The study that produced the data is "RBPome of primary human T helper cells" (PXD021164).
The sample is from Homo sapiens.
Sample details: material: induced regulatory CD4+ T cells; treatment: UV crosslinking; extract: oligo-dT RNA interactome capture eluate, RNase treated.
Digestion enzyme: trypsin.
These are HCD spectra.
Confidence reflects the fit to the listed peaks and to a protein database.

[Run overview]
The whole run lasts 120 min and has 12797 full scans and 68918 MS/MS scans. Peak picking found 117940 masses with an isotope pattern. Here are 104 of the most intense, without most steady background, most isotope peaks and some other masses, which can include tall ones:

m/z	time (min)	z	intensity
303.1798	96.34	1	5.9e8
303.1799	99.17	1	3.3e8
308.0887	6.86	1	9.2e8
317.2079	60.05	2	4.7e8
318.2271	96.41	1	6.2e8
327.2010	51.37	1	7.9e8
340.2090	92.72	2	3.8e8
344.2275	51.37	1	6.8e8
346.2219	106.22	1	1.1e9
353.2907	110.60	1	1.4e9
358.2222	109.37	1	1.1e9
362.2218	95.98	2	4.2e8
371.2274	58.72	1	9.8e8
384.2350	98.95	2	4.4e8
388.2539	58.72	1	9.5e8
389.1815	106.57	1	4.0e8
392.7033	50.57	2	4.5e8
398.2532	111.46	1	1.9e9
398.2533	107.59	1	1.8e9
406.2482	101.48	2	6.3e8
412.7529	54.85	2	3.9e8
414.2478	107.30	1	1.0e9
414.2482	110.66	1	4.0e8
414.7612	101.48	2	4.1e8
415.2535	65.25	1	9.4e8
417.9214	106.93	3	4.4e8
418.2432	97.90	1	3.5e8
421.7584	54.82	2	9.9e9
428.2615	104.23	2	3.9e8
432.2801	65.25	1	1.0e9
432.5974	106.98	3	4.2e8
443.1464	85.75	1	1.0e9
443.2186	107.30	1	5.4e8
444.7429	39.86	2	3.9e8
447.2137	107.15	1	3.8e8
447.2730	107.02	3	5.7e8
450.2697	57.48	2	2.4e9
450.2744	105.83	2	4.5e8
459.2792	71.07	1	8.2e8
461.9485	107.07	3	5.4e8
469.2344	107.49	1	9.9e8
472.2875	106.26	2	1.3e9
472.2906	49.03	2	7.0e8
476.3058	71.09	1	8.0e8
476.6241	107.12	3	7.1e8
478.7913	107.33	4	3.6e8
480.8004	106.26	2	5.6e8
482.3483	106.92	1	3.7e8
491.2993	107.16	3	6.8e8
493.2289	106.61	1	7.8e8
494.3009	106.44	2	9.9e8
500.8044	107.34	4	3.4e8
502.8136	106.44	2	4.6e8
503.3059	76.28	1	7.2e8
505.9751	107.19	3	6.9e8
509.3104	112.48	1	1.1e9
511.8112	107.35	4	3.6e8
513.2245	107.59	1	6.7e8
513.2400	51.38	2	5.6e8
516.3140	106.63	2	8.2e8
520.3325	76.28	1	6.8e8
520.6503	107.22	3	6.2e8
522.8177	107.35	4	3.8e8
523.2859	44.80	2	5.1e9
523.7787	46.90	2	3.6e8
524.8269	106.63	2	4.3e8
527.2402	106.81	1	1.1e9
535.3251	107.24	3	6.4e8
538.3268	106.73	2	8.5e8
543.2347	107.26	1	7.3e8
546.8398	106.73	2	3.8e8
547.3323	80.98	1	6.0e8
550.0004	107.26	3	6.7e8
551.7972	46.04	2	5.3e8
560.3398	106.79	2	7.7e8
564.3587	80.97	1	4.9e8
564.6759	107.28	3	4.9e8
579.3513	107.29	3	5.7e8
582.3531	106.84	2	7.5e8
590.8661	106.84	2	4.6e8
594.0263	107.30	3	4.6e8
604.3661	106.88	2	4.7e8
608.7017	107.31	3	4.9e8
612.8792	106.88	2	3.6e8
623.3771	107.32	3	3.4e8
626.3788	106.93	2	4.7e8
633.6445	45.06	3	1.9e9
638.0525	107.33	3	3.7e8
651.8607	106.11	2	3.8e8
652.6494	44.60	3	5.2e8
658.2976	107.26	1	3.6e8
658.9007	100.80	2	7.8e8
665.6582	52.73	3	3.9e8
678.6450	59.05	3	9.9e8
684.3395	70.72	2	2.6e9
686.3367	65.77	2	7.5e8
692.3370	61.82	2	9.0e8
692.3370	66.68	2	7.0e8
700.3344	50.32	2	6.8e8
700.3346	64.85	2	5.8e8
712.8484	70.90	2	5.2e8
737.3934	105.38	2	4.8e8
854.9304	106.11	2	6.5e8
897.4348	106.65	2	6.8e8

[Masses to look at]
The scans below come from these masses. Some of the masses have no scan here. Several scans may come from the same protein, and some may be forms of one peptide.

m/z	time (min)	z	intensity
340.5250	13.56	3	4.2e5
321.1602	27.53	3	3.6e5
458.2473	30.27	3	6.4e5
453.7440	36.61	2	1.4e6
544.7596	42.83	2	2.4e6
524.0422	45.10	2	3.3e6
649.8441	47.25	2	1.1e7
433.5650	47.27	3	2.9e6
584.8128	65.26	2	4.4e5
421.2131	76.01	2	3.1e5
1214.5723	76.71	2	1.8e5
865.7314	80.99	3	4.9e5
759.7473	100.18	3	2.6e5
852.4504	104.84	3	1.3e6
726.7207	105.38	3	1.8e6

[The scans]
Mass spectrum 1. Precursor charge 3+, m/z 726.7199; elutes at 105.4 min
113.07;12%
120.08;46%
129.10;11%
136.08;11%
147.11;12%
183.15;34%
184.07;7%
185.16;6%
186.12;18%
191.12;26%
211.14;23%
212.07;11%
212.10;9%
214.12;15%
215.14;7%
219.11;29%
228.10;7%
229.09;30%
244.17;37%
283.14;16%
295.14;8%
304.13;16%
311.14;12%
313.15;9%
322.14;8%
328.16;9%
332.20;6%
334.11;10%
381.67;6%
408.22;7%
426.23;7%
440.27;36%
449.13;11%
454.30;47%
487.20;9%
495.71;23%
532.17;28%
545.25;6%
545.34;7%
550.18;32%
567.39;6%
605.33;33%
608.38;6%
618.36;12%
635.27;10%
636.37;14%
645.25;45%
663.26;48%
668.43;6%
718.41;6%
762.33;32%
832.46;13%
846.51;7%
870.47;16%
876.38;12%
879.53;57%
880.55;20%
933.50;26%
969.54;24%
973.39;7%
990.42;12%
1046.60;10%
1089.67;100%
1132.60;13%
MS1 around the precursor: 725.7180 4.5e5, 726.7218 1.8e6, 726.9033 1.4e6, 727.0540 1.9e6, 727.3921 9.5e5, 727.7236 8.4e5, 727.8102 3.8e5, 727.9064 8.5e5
Ions assigned:
147.11	y1 +K
244.17	y2 +P
454.30	y4 +PL
567.39	y5 +L
668.43	y6 +T
879.53	y8 +PN
440.27	y8++
1089.67	y10 +PL
545.34	y10++
334.11	b2 +M[Oxidation]E[Carbamidomethyl]
449.13	b3 +D
550.18	b4 +T
663.26	b5 +L
762.33	b6 +V
876.38	b7 +N
990.42	b8 +N
129.10	y1-H2O
532.17	b4-H2O
645.25	b5-H2O
973.39	b8-NH3
635.27	a5
183.15	int PL-CO
186.12	int VN-CO
211.14	int PL
212.10	int PN
214.12	int VN
215.14	int TL
229.09	int NN
295.14	int PNT-H2O
313.15	int PNT
328.16	int VNN
426.23	int LPNT
636.37	int PLPNTL
Sequences that fit:
* M[Oxidation]E[Carbamidomethyl]DTLVNNVPLPNTLPLPK [40%]
* [Carbamidomethyl]-M[Oxidation]EDTLVNNVPLPNTLPLPK [30%]
* something else [30%]
The doubt is over which residue is modified.
From: Protein PRRC2C (PRRC2C, Q9Y520), if the peptide is right

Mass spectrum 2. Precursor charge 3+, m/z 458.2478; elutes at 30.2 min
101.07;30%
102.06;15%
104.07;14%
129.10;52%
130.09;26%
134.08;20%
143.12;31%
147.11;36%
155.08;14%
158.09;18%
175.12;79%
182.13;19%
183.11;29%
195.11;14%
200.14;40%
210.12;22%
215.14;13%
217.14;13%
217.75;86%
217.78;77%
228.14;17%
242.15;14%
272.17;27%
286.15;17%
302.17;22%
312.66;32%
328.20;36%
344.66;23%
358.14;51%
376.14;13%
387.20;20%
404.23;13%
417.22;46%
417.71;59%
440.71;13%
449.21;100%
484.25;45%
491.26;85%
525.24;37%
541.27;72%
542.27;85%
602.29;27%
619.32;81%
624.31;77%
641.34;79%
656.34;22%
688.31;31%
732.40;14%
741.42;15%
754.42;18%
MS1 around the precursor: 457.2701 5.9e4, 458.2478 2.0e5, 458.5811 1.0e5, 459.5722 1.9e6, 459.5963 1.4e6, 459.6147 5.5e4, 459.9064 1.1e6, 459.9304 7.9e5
Ions assigned:
175.12	y1 +R
404.23	y3 +TQ
491.26	y4 +S
619.32	y5 +Q
732.40	y6 +L
542.27	b4
641.34	b5 +V
754.42	b6 +L
158.09	y1-NH3
286.15	y2-NH3
387.20	y3-NH3
602.29	y5-NH3
134.08	b2-H2O++
525.24	b4-NH3
624.31	b5-NH3
312.66	b5-NH3++
101.07	a1
242.15	int LQ
Sequences that fit:
* QRAE[Carbamidomethyl]VLQSTQR [35%]
* [Carbamidomethyl]-QRAEVLQSTQR [25%]
* something else [40%]
The doubt is over which residue is modified.
From: Protein PRRC2C (PRRC2C, Q9Y520), if the peptide is right

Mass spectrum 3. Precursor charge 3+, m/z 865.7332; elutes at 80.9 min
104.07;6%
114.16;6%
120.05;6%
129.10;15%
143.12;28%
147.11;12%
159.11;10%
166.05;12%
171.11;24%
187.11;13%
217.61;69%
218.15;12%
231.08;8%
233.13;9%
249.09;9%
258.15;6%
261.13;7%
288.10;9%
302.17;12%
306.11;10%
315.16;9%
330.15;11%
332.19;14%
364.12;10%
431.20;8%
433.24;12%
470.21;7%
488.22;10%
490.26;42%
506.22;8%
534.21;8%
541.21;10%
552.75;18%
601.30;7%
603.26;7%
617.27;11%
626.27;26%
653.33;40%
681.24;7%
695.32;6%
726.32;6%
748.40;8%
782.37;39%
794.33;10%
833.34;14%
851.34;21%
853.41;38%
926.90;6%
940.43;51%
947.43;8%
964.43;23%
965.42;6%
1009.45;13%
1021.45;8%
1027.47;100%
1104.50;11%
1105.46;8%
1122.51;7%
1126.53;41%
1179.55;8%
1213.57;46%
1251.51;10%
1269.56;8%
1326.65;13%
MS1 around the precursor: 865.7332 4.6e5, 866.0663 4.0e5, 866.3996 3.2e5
Ions assigned:
147.11	y1 +K
218.15	y2 +A
332.19	y3 +N
433.24	y4 +T
490.26	y5 +G
653.33	y6 +Y
782.37	y7 +E
853.41	y8 +A
940.43	y9 +S
1027.47	y10 +S
1126.53	y11 +V
1213.57	y12 +S
1326.65	y13 +I
171.11	b2 +AV
258.15	b3 +S
534.21	b5 +EM[Oxidation]
851.34	b8 +STE
964.43	b9 +I
1021.45	b10 +G
1122.51	b11 +T
1269.56	b12 +M[Oxidation]
129.10	y1-H2O
315.16	y3-NH3
1009.45	y10-H2O
603.26	b6-H2O
833.34	b8-H2O
1104.50	b11-H2O
1251.51	b12-H2O
143.12	a2
159.11	int VS-CO
187.11	int VS
231.08	int TM[Oxidation]-H2O
233.13	int M[Oxidation]I-CO
249.09	int TM[Oxidation]
261.13	int M[Oxidation]I
288.10	int GTM[Oxidation]-H2O
306.11	int GTM[Oxidation]
364.12	int SEM[Oxidation]
Sequences that fit:
* AVSEM[Oxidation]STEIGTM[Oxidation]ISVSSAEYGTNAK [99%]
From: Protein PRRC2C (PRRC2C, Q9Y520)

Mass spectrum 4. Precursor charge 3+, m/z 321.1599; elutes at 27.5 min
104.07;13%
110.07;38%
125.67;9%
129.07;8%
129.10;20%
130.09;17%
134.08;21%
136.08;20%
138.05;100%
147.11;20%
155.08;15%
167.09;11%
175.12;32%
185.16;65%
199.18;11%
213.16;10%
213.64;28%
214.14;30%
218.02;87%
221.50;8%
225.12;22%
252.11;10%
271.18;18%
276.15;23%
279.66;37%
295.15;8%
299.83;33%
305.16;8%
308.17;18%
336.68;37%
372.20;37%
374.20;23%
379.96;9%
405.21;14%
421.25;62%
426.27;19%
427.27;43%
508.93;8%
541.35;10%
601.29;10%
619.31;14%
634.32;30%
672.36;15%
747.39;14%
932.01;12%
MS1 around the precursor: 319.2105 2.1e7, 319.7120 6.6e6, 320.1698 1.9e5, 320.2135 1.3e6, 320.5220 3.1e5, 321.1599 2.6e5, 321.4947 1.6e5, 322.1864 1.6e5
Ions assigned:
175.12	y1 +R
421.25	y3 +VF
279.66	y4++ +H
308.17	y5++ +G
672.36	y6 +G
336.68	y6++
372.20	y7++ +A
305.16	y2-NH3
155.08	b2-CH4SO
299.83	p-CH4SO+++
252.11	int GGH
110.07	immonium H
Sequences that fit:
* AM[Oxidation]AGGHVFR [99%]
From: Headcase protein homolog (HECA, Q9UBI9)

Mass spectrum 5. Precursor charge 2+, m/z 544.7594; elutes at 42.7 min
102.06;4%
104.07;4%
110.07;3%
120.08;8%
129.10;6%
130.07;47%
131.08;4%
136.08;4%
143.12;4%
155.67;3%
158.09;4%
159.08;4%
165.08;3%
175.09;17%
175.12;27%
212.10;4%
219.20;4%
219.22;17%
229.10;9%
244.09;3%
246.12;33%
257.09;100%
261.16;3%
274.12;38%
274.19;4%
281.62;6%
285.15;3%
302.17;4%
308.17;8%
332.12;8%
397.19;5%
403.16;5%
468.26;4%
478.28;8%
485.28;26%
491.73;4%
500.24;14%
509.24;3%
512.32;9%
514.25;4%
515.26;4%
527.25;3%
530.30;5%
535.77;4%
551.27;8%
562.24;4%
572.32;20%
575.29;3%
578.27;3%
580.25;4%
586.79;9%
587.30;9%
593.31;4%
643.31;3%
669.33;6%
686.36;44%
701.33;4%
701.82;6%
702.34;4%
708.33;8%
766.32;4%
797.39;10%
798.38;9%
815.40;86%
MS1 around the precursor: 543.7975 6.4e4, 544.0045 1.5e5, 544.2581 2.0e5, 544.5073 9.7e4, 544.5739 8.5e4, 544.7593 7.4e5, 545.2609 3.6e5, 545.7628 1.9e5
Ions assigned:
175.12	y1 +R
274.19	y2 +V
485.28	y4 +PN
572.32	y5 +S
686.36	y6 +N
815.40	y7 +E
509.24	y8++ +W[Oxidation]
274.12	b2 +AW[Oxidation]
403.16	b3 +E
158.09	y1-NH3
468.26	y4-NH3
669.33	y6-NH3
797.39	y7-H2O
798.38	y7-NH3
500.24	y8-H2O++
246.12	a2
212.10	int PN
244.09	int EN
332.12	int W[Oxidation]E
102.06	immonium E
Sequences that fit:
* AW[Oxidation]ENSPNVR [90%]
From: Protein PRRC2C (PRRC2C, Q9Y520)

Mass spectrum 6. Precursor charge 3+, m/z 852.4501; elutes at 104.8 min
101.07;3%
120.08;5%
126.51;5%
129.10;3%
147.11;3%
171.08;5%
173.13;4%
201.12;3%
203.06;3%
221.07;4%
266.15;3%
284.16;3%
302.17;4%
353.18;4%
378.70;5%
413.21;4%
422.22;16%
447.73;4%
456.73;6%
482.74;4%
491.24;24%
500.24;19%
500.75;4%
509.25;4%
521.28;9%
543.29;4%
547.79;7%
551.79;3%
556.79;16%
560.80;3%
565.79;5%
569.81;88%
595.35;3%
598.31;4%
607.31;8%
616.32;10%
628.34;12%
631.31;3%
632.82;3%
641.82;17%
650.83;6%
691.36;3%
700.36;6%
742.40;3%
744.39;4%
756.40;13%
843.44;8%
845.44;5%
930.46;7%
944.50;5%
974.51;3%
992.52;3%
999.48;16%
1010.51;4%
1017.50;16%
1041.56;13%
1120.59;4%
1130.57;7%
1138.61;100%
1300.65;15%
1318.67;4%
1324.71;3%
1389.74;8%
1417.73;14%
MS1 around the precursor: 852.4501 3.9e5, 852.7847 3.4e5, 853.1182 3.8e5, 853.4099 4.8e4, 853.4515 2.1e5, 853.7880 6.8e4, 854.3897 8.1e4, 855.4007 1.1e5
Ions assigned:
147.11	y1 +K
595.35	y5
742.40	y6 +F
944.50	y8 +TT
1041.56	y9 +P
521.28	y9++
1138.61	y10 +P
569.81	y10++
1324.71	y12 +SV
628.34	b5
756.40	b6 +Q
378.70	b6++
843.44	b7 +S
422.22	b7++
930.46	b8 +S
1017.50	b9 +S
509.25	b9++
1130.57	b10 +L
565.79	b10++
616.32	b11++ +T
1318.67	b12 +S
1417.73	b13 +V
129.10	y1-H2O
1120.59	y10-H2O
560.80	y10-H2O++
413.21	b7-H2O++
456.73	b8-H2O++
999.48	b9-H2O
500.24	b9-H2O++
556.79	b10-H2O++
607.31	b11-H2O++
1300.65	b12-H2O
650.83	b12-H2O++
700.36	b13-H2O++
1389.74	a13
173.13	int SL-CO
201.12	int SL
266.15	int SVP-H2O
284.16	int SVP
631.31	int PPTTFS
101.07	immonium Q
120.08	immonium F
Sequences that fit:
* RETIQQSSSLTSVPPTTFSLTFK [99%]
From: Protein PRRC2C (PRRC2C, Q9Y520)

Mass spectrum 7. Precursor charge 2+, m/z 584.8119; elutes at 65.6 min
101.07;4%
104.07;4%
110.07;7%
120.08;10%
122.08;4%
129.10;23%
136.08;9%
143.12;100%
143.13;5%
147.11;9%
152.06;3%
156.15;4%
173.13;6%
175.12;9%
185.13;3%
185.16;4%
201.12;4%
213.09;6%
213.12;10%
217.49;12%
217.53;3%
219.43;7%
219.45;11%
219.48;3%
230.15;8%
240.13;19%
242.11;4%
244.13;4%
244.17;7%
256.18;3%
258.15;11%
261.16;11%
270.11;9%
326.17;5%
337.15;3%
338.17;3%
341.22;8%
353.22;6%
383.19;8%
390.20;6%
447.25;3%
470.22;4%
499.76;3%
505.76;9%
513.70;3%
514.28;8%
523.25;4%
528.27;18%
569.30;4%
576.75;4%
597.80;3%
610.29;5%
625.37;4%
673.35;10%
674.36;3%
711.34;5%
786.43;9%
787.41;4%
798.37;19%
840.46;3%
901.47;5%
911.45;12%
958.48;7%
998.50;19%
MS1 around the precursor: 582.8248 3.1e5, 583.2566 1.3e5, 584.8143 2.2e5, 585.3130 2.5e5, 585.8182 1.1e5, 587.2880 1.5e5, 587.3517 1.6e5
Ions assigned:
147.11	y1 +K
261.16	y2 +N
390.20	y3 +E
673.35	y6 +SPV
786.43	y7 +L
901.47	y8 +D
998.50	y9 +P
499.76	y9++
383.19	b3 +[Carbamidomethyl]-LPD
129.10	y1-H2O
244.13	y2-NH3
569.30	y5-NH3
143.12	a1
326.17	int PDL
Sequences that fit:
* [Carbamidomethyl]-LPDLSPVENK [65%]
* LPD[Carbamidomethyl]LSPVENK [5%]
* something else [30%]
The doubt is over which residue is modified.
From: Protein PRRC2C (PRRC2C, Q9Y520), if the peptide is right

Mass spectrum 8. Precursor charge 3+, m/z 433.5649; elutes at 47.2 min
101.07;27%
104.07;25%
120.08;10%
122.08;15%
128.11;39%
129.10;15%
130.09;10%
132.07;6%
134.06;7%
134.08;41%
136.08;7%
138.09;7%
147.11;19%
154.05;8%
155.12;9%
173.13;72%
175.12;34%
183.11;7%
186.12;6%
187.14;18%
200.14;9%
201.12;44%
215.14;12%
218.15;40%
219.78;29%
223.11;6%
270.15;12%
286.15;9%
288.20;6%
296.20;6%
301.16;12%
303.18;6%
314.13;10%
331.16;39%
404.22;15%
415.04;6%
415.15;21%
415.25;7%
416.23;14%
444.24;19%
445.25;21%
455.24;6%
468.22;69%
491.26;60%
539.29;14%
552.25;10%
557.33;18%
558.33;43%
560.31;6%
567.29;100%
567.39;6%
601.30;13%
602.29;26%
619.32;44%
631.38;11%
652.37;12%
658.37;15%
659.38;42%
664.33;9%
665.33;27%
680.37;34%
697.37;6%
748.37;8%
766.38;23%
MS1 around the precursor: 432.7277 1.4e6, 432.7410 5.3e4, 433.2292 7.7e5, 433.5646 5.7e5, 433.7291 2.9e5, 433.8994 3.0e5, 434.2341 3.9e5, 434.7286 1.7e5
Ions assigned:
175.12	y1 +R
303.18	y2 +Q
404.22	y3 +T
491.26	y4 +S
619.32	y5 +Q
468.22	b4
567.29	b5 +V
680.37	b6 +L
286.15	y2-NH3
601.30	y5-H2O
602.29	y5-NH3
301.16	y5-H2O++
539.29	a5
652.37	a6
101.07	immonium Q
Sequences that fit:
* [Gln->pyro-Glu]-QRAEVLQSTQR [99%]
From: Protein PRRC2C (PRRC2C, Q9Y520)

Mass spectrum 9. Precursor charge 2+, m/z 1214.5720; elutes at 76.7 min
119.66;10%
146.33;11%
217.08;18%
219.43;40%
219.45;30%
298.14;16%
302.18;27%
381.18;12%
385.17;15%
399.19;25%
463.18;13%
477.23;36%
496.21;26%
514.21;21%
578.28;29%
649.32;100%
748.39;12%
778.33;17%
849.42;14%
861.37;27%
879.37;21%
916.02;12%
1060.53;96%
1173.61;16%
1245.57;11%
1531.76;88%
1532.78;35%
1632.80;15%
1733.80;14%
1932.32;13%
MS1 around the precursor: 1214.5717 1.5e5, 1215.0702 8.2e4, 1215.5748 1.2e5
Ions assigned:
477.23	y4
578.28	y5 +T
649.32	y6 +A
748.39	y7 +V
849.42	y8 +T
1060.53	y10 +PN
1173.61	y11 +L
1531.76	y15
1632.80	y16 +T
217.08	b2 +ES
298.14	b3-H2O
399.19	b4-H2O
514.21	b5-H2O
778.33	b7-H2O
879.37	b8-H2O
Sequences that fit:
* ESVTDYTTPSSSLPNTVATN[Deamidated]NTK [50%]
* ESVTDYTTPSSSLPNTVATNN[Deamidated]TK [40%]
The doubt is over which residue is modified.
From: Protein PRRC2C (PRRC2C, Q9Y520)

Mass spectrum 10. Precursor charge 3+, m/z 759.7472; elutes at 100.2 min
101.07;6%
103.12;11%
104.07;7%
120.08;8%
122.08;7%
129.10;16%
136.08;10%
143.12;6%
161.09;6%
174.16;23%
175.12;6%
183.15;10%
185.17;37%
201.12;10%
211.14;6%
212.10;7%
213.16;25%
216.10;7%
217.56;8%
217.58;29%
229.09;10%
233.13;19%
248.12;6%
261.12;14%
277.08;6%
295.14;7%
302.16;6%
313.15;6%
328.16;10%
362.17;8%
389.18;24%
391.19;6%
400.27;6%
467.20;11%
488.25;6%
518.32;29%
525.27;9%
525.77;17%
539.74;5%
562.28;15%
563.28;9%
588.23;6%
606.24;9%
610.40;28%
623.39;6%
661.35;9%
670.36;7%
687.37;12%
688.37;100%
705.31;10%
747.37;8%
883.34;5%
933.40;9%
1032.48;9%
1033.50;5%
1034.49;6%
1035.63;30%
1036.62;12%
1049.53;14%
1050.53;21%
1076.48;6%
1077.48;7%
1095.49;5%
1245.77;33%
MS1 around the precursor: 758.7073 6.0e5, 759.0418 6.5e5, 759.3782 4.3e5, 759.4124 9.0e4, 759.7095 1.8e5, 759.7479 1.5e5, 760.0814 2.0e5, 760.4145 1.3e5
Ions assigned:
175.12	y1 +R
400.27	y3 +PK
610.40	y5 +PL
1035.63	y9
518.32	y9++
1245.77	y11 +PL
623.39	y11++
277.08	b2 +M[Oxidation]E
606.24	b5 +DTL
705.31	b6 +V
933.40	b8 +NN
1032.48	b9 +V
588.23	b5-H2O
295.14	int PNT-H2O
313.15	int PNT
328.16	int VNN
Sequences that fit:
* M[Oxidation]EDTLVNNVPLPNTLPLPKR [90%]
From: Protein PRRC2C (PRRC2C, Q9Y520)

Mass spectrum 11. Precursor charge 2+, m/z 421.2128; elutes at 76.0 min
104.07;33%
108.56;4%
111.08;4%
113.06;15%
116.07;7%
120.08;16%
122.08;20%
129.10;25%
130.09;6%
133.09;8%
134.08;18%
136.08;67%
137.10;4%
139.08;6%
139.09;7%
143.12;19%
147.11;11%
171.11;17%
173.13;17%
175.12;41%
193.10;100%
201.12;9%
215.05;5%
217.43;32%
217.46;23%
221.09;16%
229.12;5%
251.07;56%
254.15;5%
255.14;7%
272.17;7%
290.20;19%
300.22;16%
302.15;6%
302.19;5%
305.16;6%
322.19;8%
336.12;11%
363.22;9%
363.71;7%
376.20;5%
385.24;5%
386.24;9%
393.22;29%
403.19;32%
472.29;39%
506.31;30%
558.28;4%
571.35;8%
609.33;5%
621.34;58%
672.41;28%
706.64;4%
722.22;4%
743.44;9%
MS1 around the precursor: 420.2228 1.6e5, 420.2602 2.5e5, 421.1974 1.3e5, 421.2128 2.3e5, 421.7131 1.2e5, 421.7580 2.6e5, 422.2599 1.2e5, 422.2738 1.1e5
Ions assigned:
175.12	y1 +R
322.19	y2 +F
393.22	y3 +A
506.31	y4 +L
621.34	y5 +D
221.09	b2 +GY
336.12	b3 +D
305.16	y2-NH3
376.20	y3-NH3
193.10	a2
201.12	int DL-CO
229.12	int DL
120.08	immonium F
136.08	immonium Y
Sequences that fit:
* GYDLAFR [95%]
From: Headcase protein homolog (HECA, Q9UBI9)

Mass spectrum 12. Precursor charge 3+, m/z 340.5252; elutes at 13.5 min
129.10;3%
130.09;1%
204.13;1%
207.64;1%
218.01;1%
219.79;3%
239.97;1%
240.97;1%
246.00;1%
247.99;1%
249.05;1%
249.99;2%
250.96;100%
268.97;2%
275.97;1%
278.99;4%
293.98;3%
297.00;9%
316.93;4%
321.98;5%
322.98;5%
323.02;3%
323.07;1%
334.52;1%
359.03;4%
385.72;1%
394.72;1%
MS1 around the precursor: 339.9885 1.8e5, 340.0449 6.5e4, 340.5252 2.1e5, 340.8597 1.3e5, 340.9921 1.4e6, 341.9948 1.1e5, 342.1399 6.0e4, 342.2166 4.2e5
Ions assigned:
204.13	y2 +GK
207.64	y4++ +PI
129.10	y1-H2O
130.09	y1-NH3
334.52	p-H2O+++
Sequences that fit:
* EH[Carbamidomethyl]KPGPIGK [25%]
* something else [75%]
From: Protein PRRC2C (PRRC2C, Q9Y520), if the peptide is right

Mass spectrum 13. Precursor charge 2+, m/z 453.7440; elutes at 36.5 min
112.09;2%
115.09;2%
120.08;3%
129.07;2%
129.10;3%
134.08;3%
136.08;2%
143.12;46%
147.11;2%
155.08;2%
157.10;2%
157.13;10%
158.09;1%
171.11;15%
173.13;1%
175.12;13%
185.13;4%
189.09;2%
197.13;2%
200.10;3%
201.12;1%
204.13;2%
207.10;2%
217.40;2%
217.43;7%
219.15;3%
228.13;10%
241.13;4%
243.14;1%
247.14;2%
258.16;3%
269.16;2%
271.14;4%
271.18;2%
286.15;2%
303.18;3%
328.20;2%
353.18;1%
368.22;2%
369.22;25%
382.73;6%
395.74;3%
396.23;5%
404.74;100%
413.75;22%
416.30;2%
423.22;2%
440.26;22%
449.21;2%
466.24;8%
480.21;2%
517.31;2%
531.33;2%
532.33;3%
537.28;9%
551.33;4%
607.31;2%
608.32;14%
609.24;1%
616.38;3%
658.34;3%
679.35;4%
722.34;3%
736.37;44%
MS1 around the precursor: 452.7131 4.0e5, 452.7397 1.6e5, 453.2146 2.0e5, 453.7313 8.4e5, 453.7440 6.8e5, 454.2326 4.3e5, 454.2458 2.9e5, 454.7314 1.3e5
Ions assigned:
175.12	y1 +R
303.18	y3 +GA
466.24	y4 +Y
537.28	y5 +A
608.32	y6 +A
679.35	y7 +A
736.37	y8 +G
171.11	b2 +AV
228.13	b3 +G
158.09	y1-NH3
286.15	y3-NH3
449.21	y4-NH3
143.12	a2
200.10	int GAA
271.14	int GAAA
112.09	immonium R-NH3
136.08	immonium Y
Sequences that fit:
* AVGAAAYGAR [99%]
From: Headcase protein homolog (HECA, Q9UBI9)

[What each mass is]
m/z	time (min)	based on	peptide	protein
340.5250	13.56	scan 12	EH[Carbamidomethyl]KPGPIGK (only a guess)	PRRC2C, if the peptide is right
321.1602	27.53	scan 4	AM[Oxidation]AGGHVFR	HECA
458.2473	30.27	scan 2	QRAE[Carbamidomethyl]VLQSTQR (only a guess)	PRRC2C, if the peptide is right
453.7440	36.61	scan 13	AVGAAAYGAR	HECA
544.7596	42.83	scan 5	AW[Oxidation]ENSPNVR	PRRC2C
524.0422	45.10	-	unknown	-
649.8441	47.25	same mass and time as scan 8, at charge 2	[Gln->pyro-Glu]-QRAEVLQSTQR	PRRC2C
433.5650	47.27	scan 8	[Gln->pyro-Glu]-QRAEVLQSTQR	PRRC2C
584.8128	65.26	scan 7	[Carbamidomethyl]-LPDLSPVENK (uncertain)	PRRC2C, if the peptide is right
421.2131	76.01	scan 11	GYDLAFR	HECA
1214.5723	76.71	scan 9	ESVTDYTTPSSSLPNTVATN[Deamidated]NTK (site uncertain)	PRRC2C
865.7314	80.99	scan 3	AVSEM[Oxidation]STEIGTM[Oxidation]ISVSSAEYGTNAK	PRRC2C
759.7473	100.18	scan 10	M[Oxidation]EDTLVNNVPLPNTLPLPKR	PRRC2C
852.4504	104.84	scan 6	RETIQQSSSLTSVPPTTFSLTFK	PRRC2C
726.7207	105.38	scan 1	M[Oxidation]E[Carbamidomethyl]DTLVNNVPLPNTLPLPK (only a guess)	PRRC2C, if the peptide is right

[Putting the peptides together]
- Scans 3, 5, 6, 8, 9 and 10: 6 peptides of Protein PRRC2C (PRRC2C, Q9Y520). These scans cover residues 2160-2249, 2256-2264 and 2813-2823 of its 2896 residues. Scans 1, 2, 7 and 12 may belong here too.
- Scans 4, 11 and 13: 3 peptides of Headcase protein homolog (HECA, Q9UBI9). These scans cover residues 168-174, 254-263 and 310-318 of its 543 residues.